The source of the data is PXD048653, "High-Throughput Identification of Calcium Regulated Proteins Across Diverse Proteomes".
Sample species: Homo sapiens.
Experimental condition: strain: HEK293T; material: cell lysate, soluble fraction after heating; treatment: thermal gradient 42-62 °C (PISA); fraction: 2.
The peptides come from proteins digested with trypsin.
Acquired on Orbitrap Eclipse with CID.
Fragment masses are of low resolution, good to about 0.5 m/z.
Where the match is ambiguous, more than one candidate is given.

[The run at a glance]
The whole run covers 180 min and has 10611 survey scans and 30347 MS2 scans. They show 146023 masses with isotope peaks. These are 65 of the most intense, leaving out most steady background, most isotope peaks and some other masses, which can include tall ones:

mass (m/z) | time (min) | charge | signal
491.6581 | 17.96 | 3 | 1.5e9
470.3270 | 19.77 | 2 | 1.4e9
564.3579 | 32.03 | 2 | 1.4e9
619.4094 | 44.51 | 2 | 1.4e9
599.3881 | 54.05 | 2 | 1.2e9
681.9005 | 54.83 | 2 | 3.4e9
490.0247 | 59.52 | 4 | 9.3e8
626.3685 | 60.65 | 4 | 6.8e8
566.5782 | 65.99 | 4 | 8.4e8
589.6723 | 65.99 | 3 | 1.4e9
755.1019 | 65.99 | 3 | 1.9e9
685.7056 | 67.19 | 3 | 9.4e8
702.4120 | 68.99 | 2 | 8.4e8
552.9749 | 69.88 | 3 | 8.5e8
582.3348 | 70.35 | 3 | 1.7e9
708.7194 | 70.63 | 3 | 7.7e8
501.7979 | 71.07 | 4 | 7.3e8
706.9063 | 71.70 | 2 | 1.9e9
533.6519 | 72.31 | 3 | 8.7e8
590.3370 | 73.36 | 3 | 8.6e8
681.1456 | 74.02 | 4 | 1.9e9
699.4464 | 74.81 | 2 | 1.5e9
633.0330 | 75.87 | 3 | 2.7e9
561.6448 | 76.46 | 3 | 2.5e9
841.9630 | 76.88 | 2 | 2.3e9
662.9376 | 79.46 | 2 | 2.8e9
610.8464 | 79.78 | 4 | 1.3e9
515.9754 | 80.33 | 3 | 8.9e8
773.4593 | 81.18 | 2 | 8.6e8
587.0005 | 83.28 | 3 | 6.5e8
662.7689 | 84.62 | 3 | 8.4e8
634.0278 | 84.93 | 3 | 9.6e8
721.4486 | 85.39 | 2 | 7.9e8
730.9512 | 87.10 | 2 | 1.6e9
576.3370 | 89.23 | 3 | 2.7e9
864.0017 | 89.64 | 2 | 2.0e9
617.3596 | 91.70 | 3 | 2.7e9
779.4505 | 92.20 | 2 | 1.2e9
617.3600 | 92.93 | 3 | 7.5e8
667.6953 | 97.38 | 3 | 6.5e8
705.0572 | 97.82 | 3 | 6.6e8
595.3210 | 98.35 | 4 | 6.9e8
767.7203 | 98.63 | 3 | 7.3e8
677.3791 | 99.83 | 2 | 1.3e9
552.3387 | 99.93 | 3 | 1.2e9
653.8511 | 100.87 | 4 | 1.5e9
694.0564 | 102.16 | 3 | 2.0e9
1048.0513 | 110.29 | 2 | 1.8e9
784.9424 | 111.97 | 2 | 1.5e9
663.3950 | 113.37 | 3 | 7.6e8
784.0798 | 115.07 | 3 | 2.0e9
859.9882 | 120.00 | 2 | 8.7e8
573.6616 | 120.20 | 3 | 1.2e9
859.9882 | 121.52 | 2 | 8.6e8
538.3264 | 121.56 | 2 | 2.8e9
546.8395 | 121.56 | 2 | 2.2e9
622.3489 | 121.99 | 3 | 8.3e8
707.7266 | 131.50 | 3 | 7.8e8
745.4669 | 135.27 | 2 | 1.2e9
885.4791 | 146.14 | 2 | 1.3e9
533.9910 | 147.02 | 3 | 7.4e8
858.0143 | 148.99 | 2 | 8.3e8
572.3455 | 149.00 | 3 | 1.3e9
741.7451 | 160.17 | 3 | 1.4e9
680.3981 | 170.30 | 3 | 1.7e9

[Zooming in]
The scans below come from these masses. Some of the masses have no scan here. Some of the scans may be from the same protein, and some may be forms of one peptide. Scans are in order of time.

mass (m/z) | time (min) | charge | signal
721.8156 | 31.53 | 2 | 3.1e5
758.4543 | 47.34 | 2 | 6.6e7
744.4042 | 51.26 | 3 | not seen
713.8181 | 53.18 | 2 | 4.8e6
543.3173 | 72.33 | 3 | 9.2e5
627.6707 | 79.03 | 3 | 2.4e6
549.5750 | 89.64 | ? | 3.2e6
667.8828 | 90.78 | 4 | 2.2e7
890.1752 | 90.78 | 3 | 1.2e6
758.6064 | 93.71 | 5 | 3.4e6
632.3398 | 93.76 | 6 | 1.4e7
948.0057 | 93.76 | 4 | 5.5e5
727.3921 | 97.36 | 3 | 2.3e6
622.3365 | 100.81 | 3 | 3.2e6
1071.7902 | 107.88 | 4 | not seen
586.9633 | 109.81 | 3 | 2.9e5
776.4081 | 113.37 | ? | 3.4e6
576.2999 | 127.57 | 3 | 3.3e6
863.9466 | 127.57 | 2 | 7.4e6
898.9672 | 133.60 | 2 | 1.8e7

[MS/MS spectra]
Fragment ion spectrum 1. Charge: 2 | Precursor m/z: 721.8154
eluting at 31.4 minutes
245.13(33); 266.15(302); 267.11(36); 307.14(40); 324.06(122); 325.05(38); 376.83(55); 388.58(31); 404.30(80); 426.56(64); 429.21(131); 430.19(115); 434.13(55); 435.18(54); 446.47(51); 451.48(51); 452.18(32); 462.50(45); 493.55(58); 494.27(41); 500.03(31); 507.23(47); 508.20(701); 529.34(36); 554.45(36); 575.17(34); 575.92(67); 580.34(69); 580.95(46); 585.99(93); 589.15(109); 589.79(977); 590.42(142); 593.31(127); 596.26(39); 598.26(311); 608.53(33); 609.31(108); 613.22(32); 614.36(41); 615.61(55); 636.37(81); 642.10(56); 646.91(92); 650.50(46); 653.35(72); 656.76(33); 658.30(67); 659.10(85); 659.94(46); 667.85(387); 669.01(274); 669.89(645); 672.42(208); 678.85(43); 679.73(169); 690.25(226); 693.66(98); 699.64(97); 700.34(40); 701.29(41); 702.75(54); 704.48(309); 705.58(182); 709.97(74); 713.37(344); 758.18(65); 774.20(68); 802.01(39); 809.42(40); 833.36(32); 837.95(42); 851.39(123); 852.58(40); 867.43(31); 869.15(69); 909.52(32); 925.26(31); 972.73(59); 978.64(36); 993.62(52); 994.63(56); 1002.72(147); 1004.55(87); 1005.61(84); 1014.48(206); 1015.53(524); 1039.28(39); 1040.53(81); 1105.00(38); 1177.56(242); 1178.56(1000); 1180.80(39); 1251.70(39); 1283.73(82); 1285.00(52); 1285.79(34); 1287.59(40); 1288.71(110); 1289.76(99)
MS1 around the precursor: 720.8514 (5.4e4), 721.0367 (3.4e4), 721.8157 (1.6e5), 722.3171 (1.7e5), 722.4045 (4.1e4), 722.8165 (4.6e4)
Possible peptides:
1) (tmtpro)-VDGM(ox)QYYC(cam)S (90%)
Peak assignments: y2+ = 266.15, b1+ = 404.30, y3+ = 429.21, b5-H2O+ = 833.36, b5+ = 851.39, b5+ M+1 = 852.58, b6+ = 1014.48, y8+ = 1039.28, b7+ = 1177.56

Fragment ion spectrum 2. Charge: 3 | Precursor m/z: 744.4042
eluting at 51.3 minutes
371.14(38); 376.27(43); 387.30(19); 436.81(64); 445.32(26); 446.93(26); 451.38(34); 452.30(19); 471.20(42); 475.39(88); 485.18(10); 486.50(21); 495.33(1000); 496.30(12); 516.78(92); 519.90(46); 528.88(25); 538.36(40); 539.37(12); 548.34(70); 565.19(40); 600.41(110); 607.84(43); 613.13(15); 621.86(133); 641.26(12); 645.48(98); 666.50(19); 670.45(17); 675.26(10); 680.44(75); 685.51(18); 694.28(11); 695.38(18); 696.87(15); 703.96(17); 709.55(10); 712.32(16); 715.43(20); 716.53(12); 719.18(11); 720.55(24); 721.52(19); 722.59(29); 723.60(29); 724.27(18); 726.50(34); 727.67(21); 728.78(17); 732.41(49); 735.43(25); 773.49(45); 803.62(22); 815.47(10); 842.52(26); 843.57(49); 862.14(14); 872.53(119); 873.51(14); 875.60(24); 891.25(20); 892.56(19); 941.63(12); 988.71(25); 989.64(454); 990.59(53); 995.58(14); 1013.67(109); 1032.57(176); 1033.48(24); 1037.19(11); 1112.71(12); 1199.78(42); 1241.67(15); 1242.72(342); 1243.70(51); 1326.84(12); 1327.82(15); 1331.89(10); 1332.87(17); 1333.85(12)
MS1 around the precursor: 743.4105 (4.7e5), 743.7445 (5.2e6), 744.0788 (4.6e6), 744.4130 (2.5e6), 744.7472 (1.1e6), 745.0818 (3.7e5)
Possible peptides:
1) (tmtpro)-DGAPQVC(cam)PIPPEQSK(tmtpro) (99%)
Peak assignments: y5++ = 446.93, y1+ = 451.38, y6++ = 495.33, b7++ = 516.78, y2+ = 538.36, y2+ M+1 = 539.37, b3+ = 548.34, y8++ = 600.41, b9++ = 621.86, b4+ = 645.48, y9++ = 680.44, b5+ = 773.49, y12++ = 842.52, b6+ = 872.53, b6+ M+1 = 873.51, y5-NH3+ = 875.60, y6+ = 989.64, y6+ M+1 = 990.59, b7+ = 1032.57, b7+ M+1 = 1033.48, y8+ = 1199.78, b9+ = 1242.72, b9+ M+1 = 1243.70

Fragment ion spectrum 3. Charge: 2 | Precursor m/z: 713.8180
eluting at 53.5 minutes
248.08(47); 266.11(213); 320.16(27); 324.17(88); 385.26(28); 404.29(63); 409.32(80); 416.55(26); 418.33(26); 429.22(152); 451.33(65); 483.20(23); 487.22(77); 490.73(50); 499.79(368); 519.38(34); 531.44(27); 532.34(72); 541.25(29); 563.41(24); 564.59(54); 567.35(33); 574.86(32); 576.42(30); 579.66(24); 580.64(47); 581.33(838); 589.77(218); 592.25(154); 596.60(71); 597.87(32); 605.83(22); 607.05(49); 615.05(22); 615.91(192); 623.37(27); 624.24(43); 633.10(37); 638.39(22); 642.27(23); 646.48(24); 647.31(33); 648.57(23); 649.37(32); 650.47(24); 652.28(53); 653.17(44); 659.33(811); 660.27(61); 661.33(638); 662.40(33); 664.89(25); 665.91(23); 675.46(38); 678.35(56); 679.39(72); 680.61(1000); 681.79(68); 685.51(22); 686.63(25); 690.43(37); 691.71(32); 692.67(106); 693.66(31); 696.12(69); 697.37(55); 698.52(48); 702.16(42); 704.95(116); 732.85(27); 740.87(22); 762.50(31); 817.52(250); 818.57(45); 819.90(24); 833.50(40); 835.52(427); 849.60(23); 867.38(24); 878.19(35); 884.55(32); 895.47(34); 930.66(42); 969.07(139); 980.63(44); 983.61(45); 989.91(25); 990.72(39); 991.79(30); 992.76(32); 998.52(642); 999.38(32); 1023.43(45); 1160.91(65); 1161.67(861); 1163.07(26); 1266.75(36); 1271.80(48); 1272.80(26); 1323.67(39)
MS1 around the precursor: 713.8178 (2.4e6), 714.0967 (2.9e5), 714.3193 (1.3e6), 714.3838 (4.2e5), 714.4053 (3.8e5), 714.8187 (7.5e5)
Compared with scan 1, this peptide measures about 15.99 Da lighter. The peaks in common include scan 1's b1+, y2+ and y3+. Moved by the same mass: that scan's b5+ to 835.52, b6+ to 998.52, b7+ to 1161.67, y8+ to 1023.43.
Possible peptides:
1) (tmtpro)-VDGMQYYC(cam)S (99%)
Peak assignments: y2-H2O+ = 248.08, y2+ = 266.11, b1+ = 404.29, y3+ = 429.22, b2+ = 519.38, b3+ = 576.42, y4+ = 592.25, precursor-H2O++ = 704.95, b5-H2O+ = 817.52, b5-H2O+ M+1 = 818.57, b5+ = 835.52, b6-H2O+ = 980.63, b6+ = 998.52, b6+ M+1 = 999.38, y8+ = 1023.43, b7+ = 1161.67

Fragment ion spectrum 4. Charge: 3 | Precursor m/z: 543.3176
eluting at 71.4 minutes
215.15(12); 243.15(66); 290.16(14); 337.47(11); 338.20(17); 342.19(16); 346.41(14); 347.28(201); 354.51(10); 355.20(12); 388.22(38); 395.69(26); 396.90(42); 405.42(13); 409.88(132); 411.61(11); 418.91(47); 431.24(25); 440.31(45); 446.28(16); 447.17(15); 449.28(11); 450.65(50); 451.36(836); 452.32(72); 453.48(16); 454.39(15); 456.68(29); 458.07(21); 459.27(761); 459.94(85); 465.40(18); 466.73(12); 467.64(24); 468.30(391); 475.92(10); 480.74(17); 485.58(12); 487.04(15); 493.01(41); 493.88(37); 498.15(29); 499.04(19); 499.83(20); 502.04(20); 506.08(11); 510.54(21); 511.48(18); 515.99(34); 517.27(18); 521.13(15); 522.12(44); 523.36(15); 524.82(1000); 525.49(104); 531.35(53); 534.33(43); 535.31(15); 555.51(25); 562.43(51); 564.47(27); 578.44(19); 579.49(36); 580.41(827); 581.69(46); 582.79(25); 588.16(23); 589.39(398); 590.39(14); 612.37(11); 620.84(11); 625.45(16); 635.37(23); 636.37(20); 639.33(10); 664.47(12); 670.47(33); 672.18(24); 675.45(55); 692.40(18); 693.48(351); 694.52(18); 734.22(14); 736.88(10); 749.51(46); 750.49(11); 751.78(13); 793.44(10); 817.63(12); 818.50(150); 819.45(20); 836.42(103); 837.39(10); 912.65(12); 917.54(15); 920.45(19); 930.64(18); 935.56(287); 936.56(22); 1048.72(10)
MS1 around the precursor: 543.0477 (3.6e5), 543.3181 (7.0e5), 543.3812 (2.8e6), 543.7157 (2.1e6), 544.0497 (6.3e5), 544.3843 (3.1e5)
Possible peptides:
1) (tmtpro)-SEDLSVLEK(tmtpro) (99%)
Peak assignments: y3++ = 347.28, y4++ = 396.90, b5-H2O++ = 409.88, b5++ = 418.91, y5++ = 440.31, y1+ = 451.36, y1+ M+1 = 452.32, b6-H2O++ = 459.27, b6++ = 468.30, b7++ = 524.82, y2-H2O+ = 562.43, y2+ = 580.41, b8++ = 589.39, y3-H2O+ = 675.45, y3+ = 693.48, y3+ M+1 = 694.52, b4+ = 749.51, b4+ M+1 = 750.49, b5-H2O+ = 818.50, b5-H2O+ M+1 = 819.45, b5+ = 836.42, b5+ M+1 = 837.39, b6+ = 935.56, b6+ M+1 = 936.56

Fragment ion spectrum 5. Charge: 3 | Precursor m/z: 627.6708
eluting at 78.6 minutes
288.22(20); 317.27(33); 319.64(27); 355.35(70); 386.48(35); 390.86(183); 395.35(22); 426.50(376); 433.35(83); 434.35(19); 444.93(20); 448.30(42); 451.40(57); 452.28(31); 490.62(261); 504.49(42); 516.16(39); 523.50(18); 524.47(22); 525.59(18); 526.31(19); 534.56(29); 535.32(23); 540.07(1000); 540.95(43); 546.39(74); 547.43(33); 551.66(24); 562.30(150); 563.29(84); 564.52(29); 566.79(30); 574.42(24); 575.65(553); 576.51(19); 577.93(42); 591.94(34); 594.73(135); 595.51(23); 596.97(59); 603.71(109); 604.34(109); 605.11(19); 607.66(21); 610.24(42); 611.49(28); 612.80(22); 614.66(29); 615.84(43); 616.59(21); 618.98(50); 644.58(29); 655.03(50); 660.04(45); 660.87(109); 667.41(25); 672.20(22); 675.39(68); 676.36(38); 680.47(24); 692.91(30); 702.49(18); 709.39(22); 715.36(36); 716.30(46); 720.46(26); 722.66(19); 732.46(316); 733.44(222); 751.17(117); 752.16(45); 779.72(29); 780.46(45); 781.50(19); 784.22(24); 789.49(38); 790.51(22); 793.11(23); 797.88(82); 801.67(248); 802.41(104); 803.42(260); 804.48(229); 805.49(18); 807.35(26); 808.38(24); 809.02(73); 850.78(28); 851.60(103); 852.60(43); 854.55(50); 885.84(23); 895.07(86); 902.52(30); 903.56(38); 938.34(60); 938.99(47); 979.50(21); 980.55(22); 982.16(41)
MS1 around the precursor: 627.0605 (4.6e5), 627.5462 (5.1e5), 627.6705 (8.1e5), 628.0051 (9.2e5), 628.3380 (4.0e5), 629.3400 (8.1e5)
Possible peptides:
1) (tmtpro)-SVM(ox)AAAQVAGLNC(cam)LR (90%)
Peak assignments: b5++ = 390.86, b6++ = 426.50, y3+ = 448.30, b7++ = 490.62, b8++ = 540.07, y4+ = 562.30, b9++ = 575.65, b10++ = 603.71, y5+ = 675.39, y5+ M+1 = 676.36, b4+ = 709.39, y6+ = 732.46, b5+ = 780.46, b5+ M+1 = 781.50, b13++ = 797.88, y7+ = 803.42, b6+ = 851.60, b6+ M+1 = 852.60, y8+ = 902.52, b7+ = 979.50

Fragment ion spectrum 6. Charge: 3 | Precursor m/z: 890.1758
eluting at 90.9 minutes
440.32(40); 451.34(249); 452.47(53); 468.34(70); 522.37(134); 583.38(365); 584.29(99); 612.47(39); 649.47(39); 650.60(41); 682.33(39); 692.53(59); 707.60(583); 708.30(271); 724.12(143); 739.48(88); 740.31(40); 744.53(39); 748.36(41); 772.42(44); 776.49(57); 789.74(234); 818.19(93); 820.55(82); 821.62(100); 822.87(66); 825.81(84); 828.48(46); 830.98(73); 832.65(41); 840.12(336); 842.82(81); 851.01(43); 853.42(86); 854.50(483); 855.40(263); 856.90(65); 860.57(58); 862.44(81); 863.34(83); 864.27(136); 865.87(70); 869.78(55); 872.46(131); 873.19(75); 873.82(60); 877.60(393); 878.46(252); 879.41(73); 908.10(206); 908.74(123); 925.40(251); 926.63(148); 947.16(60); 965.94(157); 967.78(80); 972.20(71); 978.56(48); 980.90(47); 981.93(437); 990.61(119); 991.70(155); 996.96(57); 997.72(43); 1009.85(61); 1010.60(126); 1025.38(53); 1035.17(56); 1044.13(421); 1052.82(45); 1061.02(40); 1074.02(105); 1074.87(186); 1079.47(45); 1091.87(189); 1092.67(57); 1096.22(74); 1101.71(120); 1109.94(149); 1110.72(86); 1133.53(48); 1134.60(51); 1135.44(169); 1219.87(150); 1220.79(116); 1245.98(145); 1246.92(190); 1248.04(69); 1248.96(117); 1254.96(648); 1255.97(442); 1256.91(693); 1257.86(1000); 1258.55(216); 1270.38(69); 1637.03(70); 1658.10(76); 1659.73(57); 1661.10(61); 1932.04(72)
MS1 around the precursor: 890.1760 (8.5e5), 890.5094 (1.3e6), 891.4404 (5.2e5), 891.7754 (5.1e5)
Possible peptides:
1) (tmtpro)-YDGVDAGK(tmtpro)YTIGLGQAK(tmtpro) (99%)
Peak assignments: a1+ = 440.32, y1+ = 451.34, y1+ M+1 = 452.47, b1+ = 468.34, y2+ = 522.37, b2+ = 583.38, b2+ M+1 = 584.29, a3+ = 612.47, y3+ = 650.60, y4+ = 707.60, b8++ = 708.30, b4+ = 739.48, b4+ M+1 = 740.31, b9++ = 789.74, y5+ = 820.55, b10++ = 840.12, b5+ = 854.50, b5+ M+1 = 855.40, y6-NH3+ = 860.57, y11++ = 872.46, y6+ = 877.60, y6+ M+1 = 878.46, y12++ = 908.10, b6+ or b12++ = 925.40, y13++ = 965.94, b13++ = 981.93, y7+ = 990.61, b15++ = 1074.02, y8+ = 1091.87, b16++ = 1109.94, y9+ = 1254.96, y9+ M+1 = 1255.97

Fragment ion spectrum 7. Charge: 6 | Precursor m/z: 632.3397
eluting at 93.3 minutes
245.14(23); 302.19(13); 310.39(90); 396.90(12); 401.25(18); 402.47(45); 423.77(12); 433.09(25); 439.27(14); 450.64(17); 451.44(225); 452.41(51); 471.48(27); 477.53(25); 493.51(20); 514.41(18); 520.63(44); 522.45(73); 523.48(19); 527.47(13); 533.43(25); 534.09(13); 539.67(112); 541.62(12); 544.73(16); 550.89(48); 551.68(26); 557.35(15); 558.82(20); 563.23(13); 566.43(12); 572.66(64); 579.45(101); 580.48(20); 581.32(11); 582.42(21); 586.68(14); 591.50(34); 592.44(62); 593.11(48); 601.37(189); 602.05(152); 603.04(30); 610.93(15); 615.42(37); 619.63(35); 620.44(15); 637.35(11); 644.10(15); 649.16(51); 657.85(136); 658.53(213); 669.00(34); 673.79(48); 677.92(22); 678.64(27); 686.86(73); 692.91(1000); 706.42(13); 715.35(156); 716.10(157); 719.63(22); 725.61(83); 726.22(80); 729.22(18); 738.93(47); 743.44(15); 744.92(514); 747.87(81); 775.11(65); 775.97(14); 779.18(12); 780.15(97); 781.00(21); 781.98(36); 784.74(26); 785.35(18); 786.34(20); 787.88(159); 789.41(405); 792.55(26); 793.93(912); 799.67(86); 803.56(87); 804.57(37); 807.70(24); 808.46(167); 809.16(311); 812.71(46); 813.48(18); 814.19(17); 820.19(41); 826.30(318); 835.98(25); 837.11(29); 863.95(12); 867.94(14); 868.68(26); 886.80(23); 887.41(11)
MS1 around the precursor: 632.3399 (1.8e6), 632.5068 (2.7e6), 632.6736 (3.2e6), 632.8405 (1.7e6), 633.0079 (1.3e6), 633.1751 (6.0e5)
Possible peptides:
1) (tmtpro)-RPTPNDDTLDEGVGLVHSNIATEHIPSPAK(tmtpro) (99%)
Peak assignments: y3++ = 310.39, y1+ = 451.44, y1+ M+1 = 452.41, y2+ = 522.45, y2+ M+1 = 523.48, b8++ or y3-H2O+ = 601.37, b9++ = 657.85, b10++ = 715.35, b11++ = 780.15, y20+++ = 787.88, y5+ = 803.56, y5+ M+1 = 804.57, b12++ = 808.46

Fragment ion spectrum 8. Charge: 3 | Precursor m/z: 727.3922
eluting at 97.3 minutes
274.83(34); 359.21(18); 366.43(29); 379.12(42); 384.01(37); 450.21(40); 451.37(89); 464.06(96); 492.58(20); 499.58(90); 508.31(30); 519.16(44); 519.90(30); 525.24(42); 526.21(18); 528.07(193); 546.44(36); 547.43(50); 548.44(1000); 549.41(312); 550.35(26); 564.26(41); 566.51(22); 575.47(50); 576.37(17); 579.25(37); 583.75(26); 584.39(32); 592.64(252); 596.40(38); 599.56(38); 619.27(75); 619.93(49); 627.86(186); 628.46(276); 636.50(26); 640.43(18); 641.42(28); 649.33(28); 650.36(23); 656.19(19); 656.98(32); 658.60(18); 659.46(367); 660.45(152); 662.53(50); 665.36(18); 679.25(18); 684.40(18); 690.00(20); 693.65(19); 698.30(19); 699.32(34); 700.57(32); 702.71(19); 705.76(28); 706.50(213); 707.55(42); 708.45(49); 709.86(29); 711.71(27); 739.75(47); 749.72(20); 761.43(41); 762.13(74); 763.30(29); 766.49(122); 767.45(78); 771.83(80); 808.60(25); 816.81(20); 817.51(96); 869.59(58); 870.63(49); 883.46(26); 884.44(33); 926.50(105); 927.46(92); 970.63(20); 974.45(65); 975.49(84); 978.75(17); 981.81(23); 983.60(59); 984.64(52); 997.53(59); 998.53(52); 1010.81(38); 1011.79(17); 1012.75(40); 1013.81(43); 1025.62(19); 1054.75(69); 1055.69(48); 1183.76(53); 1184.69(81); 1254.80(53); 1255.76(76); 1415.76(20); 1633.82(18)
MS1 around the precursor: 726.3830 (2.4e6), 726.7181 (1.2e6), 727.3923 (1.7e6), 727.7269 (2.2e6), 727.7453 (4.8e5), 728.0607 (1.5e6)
Possible peptides:
1) (tmtpro)-PGSLPLNAEAC(cam)W(diox)PK(tmtpro) (90%)
Peak assignments: y2++ = 274.83, y1+ = 451.37, y4++ = 464.06, y5++ = 499.58, b8++ = 528.07, b3+ = 546.44, y2+ = 548.44, y2+ M+1 = 549.41, b9++ = 592.64, y7++ = 599.56, b10++ = 627.86, b4-H2O+ = 641.42, b4+ = 659.46, b4+ M+1 = 660.45, y10++ = 761.43, y3+ = 766.49, y3+ M+1 = 767.45, b6+ = 869.59, y4+ = 926.50, b7+ = 983.60, y5+ = 997.53, b8+ = 1054.75, b8+ M+1 = 1055.69, b9+ = 1183.76, b10+ = 1254.80

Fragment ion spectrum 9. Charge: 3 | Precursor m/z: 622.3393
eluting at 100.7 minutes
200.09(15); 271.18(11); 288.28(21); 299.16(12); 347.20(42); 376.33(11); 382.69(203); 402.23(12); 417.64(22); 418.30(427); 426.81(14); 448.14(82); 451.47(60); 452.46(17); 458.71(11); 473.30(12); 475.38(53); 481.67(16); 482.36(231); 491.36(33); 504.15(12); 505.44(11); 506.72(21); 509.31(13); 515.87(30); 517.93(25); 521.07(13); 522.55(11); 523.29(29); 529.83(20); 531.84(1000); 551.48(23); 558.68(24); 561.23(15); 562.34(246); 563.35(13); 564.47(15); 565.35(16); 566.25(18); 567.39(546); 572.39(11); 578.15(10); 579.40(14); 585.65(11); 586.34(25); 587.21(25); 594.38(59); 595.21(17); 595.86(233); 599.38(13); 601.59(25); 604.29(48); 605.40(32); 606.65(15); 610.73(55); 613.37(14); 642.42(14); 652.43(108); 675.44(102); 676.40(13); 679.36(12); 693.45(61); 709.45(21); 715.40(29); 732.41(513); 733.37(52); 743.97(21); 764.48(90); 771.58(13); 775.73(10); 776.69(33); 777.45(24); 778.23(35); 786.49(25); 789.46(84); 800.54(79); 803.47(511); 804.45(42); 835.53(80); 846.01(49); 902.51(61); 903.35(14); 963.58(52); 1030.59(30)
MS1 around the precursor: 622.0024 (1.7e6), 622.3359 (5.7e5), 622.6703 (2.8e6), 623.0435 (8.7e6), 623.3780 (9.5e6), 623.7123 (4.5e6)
Compared with scan 5, the neutral mass is about 15.99 Da lighter. Recurring here: that scan's y3+, y4+, y5+, y6+, y7+ and y8+. Moved by the same mass, divided by the ion's charge: that scan's b4+ to 693.45, b5+ to 764.48, b5++ to 382.69, b6+ to 835.53, b6++ to 418.30.
Possible peptides:
1) (tmtpro)-SVMAAAQVAGLNC(cam)LR (99%)
Peak assignments: y2+ = 288.28, b5++ = 382.69, b6++ = 418.30, y3+ = 448.14, b7++ = 482.36, b2+ = 491.36, y9++ = 515.87, b8++ = 531.84, y10++ = 551.48, y4+ = 562.34, y4+ M+1 = 563.35, b9++ = 567.39, a3+ = 594.38, b10++ = 595.86, b11++ = 652.43, y5+ = 675.44, y5+ M+1 = 676.40, b4+ = 693.45, b12++ = 709.45, y6-NH3+ = 715.40, y6+ = 732.41, y6+ M+1 = 733.37, b5+ = 764.48, b13++ = 789.46, y7+ = 803.47, y7+ M+1 = 804.45, b6+ = 835.53, b14++ = 846.01, y8+ = 902.51, y8+ M+1 = 903.35, b7+ = 963.58, y9+ = 1030.59

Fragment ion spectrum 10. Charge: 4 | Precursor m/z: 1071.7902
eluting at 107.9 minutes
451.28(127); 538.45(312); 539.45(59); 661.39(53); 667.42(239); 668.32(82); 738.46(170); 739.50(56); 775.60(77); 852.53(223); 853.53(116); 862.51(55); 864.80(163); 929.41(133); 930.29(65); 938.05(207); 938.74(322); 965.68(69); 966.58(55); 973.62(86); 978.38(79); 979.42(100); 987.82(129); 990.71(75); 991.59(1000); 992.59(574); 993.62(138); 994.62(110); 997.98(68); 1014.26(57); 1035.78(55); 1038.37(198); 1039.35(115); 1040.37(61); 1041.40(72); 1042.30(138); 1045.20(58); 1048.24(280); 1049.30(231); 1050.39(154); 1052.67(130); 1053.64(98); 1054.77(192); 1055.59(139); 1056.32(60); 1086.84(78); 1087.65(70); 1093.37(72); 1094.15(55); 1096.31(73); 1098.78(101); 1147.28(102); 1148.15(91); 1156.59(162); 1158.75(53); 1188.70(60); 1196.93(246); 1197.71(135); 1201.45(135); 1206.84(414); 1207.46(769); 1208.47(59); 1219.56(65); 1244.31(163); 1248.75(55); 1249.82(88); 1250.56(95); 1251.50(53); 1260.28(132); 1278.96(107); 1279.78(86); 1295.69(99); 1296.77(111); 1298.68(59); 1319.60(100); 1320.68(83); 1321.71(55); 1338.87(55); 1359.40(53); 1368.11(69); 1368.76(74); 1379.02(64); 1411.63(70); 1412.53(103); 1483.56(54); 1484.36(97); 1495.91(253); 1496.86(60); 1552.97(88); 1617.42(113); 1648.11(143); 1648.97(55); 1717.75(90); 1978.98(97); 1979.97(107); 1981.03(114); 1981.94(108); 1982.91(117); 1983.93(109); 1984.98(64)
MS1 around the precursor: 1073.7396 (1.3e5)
Possible peptides:
1) (tmtpro)-VEQNSEPC(cam)AGSSSESDLQTVFK(tmtpro)NESLNAESK(tmtpro) (99%)
Peak assignments: y1+ = 451.28, y2+ = 538.45, y2+ M+1 = 539.45, b3+ = 661.39, y3+ = 667.42, y3+ M+1 = 668.32, y4+ = 738.46, y4+ M+1 = 739.50, b4+ = 775.60, y5+ = 852.53, y5+ M+1 = 853.53, b5+ = 862.51, y10++ = 864.80, y11++ = 938.05, y6+ = 965.68, b6-H2O+ = 973.62, y12++ = 987.82, b6+ = 991.59, b6+ M+1 = 992.59, y13++ = 1038.37, y7+ = 1052.67, y7+ M+1 = 1053.64, y25+++ = 1098.78, b19-H2O++ = 1147.28, y15++ = 1158.75, y16-H2O++ = 1207.46, b8+ = 1248.75, y9+ = 1295.69, b9+ = 1319.60, b9+ M+1 = 1320.68, y22++ = 1483.56

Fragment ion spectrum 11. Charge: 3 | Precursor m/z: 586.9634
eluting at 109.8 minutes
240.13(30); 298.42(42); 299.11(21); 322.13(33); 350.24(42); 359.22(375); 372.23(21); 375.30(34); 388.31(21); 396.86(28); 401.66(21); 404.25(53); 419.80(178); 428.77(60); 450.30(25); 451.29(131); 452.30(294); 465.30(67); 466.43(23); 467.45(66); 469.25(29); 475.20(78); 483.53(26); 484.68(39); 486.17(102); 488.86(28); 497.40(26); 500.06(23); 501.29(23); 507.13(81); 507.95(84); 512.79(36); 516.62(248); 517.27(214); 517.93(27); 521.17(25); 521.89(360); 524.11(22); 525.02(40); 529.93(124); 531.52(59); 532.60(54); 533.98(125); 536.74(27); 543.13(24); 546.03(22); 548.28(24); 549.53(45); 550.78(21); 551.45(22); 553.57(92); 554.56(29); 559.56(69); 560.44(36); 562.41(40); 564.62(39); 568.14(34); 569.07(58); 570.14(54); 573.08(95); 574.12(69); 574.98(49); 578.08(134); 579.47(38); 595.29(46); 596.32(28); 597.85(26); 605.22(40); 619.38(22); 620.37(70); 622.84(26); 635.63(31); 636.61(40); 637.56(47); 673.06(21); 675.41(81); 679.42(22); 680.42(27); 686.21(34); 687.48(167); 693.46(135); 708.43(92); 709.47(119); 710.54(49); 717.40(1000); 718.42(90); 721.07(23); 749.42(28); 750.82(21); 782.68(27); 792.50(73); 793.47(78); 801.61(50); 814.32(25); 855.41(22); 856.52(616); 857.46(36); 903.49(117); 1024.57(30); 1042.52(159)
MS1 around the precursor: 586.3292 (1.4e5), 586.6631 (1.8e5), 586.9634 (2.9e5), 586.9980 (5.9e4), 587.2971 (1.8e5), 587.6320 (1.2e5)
Possible peptides:
1) (tmtpro)-DTATYWPLNW(diox)R (85%)
Peak assignments: y5++ = 359.22, b5-H2O++ = 419.80, y6++ = 452.30, y3+ = 507.13, b6++ = 521.89, y7++ = 533.98, y4+ = 620.37, b4+ = 693.46, y5+ = 717.40, y5+ M+1 = 718.42, b5+ = 856.52, b5+ M+1 = 857.46, y6+ = 903.49, b6+ = 1042.52

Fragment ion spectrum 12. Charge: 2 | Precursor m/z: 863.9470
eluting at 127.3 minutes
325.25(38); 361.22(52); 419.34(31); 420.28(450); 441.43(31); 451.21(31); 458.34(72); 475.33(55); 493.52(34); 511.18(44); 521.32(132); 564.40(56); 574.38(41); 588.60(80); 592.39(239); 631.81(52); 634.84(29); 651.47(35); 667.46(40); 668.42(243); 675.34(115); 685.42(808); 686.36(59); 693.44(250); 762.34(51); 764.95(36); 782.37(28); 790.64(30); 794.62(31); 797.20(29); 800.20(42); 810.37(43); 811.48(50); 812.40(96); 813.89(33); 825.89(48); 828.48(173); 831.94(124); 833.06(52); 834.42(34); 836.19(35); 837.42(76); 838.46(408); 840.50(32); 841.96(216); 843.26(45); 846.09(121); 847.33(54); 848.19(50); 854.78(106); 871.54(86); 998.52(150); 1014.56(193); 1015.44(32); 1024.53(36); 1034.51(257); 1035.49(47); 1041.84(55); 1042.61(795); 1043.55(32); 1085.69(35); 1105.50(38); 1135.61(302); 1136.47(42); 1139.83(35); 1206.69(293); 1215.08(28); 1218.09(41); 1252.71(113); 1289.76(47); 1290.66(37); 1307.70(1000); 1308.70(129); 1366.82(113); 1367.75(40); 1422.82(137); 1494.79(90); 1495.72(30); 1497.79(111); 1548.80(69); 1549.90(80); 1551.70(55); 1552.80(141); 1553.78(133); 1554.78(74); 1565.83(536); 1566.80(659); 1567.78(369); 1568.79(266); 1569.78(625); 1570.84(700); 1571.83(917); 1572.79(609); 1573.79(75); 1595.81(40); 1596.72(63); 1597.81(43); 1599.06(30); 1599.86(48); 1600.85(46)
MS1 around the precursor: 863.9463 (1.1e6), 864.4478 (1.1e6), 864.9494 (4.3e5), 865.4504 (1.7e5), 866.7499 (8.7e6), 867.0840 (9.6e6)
Compared with scan 11, the neutral mass is about 31.99 Da lighter. The peaks in common include scan 11's b4+ and b6+. Moved by the same mass: scan 11's y3+ to 475.33, y5+ to 685.42, y6+ to 871.54.
Possible peptides:
1) (tmtpro)-DTATYWPLNWR (99%)
Peak assignments: y2+ = 361.22, b1+ = 420.28, y3-NH3+ = 458.34, y3+ = 475.33, b2+ = 521.32, a3+ = 564.40, b3-H2O+ = 574.38, b3+ = 592.39, y5-H2O+ = 667.46, y5-NH3+ = 668.42, b4-H2O+ = 675.34, y5+ = 685.42, y5+ M+1 = 686.36, b4+ = 693.44, a5+ = 828.48, b5-H2O+ = 838.46, precursor-H2O++ = 854.78, y6+ = 871.54, a6+ = 1014.56, b6-H2O+ = 1024.53, y7+ = 1034.51, y7+ M+1 = 1035.49, b6+ = 1042.61, b6+ M+1 = 1043.55, y8+ = 1135.61, y8+ M+1 = 1136.47, y9+ = 1206.69, b8+ = 1252.71, y10-H2O+ = 1289.76, y10+ = 1307.70, y10+ M+1 = 1308.70, b9+ = 1366.82, b9+ M+1 = 1367.75, b10+ = 1552.80, b10+ M+1 = 1553.78

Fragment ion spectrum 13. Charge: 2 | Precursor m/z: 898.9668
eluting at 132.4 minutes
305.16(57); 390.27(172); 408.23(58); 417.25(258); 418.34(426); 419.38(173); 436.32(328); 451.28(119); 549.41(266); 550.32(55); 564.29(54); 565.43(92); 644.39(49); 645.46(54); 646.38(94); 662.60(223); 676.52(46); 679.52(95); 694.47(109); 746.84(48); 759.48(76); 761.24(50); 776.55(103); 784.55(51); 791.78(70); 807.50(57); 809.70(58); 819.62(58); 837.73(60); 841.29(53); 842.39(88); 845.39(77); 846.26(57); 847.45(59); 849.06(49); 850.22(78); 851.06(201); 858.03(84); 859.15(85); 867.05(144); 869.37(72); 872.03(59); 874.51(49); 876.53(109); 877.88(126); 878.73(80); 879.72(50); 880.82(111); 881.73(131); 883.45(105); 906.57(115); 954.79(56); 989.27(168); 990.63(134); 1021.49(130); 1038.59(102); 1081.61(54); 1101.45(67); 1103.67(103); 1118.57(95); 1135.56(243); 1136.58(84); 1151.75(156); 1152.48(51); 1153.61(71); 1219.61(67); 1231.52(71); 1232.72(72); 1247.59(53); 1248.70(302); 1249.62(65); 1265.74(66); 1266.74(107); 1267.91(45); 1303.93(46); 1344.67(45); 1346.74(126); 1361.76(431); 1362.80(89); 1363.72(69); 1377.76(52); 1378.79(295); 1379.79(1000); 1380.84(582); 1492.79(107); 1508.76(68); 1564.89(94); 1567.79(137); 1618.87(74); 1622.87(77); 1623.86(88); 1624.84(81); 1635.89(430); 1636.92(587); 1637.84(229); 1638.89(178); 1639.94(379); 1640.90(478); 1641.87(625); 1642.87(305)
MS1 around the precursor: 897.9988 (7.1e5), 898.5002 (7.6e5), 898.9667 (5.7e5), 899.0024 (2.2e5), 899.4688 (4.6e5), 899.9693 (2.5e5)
Possible peptides:
1) (tmtpro)-MLLNDFLNDQNR (99%)
Peak assignments: y3+ = 417.25, b1+ = 436.32, b2+ = 549.41, b2+ M+1 = 550.32, b3-H2O+ = 644.39, b3-NH3+ = 645.46, y5+ = 646.38, b3+ = 662.60, b4+ = 776.55, b5-NH3+ = 874.51, y7+ = 906.57, y8+ = 1021.49, b6+ = 1038.59, y9-NH3+ = 1118.57, y9+ = 1135.56, y9+ M+1 = 1136.58, b7+ = 1151.75, y10+ = 1248.70, y10+ M+1 = 1249.62, b8+ = 1265.74, y11-NH3+ = 1344.67, y11+ = 1361.76, b10+ = 1508.76, b11+ = 1622.87, b11+ M+1 = 1623.86

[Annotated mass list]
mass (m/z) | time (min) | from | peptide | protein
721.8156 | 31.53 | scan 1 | (tmtpro)-VDGM(ox)QYYC(cam)S | UBR7
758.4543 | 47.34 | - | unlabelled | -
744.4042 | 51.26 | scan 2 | (tmtpro)-DGAPQVC(cam)PIPPEQSK(tmtpro) | CDC42BPB
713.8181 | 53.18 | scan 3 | (tmtpro)-VDGMQYYC(cam)S | UBR7
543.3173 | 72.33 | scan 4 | (tmtpro)-SEDLSVLEK(tmtpro) | GPATCH11
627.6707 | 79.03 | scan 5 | (tmtpro)-SVM(ox)AAAQVAGLNC(cam)LR | HSPA4L
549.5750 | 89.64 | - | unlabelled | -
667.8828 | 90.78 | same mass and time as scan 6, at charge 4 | (tmtpro)-YDGVDAGK(tmtpro)YTIGLGQAK(tmtpro) | HMGCS1
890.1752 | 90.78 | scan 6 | (tmtpro)-YDGVDAGK(tmtpro)YTIGLGQAK(tmtpro) | HMGCS1
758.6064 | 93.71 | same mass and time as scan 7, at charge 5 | (tmtpro)-RPTPNDDTLDEGVGLVHSNIATEHIPSPAK(tmtpro) | HMGCS1
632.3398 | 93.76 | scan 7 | (tmtpro)-RPTPNDDTLDEGVGLVHSNIATEHIPSPAK(tmtpro) | HMGCS1
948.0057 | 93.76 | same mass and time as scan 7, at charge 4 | (tmtpro)-RPTPNDDTLDEGVGLVHSNIATEHIPSPAK(tmtpro) | HMGCS1
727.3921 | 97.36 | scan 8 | (tmtpro)-PGSLPLNAEAC(cam)W(diox)PK(tmtpro) | HMGCS1
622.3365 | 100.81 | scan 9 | (tmtpro)-SVMAAAQVAGLNC(cam)LR | HSPA4L
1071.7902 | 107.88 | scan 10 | (tmtpro)-VEQNSEPC(cam)AGSSSESDLQTVFK(tmtpro)NESLNAESK(tmtpro) | UBR7
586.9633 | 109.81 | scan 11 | (tmtpro)-DTATYWPLNW(diox)R | UBR7
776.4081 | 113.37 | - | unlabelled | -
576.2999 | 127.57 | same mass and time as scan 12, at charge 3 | (tmtpro)-DTATYWPLNWR | UBR7
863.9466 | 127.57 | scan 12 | (tmtpro)-DTATYWPLNWR | UBR7
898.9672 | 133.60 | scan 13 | (tmtpro)-MLLNDFLNDQNR | HMGCS1

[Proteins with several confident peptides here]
- Scans 1, 3, 10, 11 and 12: 3 peptides of Putative E3 ubiquitin-protein ligase UBR7 (UBR7, Q8N806). These scans cover residues 253-283, 300-310 and 417-425 of its 425 residues.
- Scans 6, 7, 8 and 13: 4 peptides of Hydroxymethylglutaryl-CoA synthase, cytoplasmic (HMGCS1, Q01581). These scans cover residues 2-15, 39-55, 278-289 and 469-498 of its 520 residues.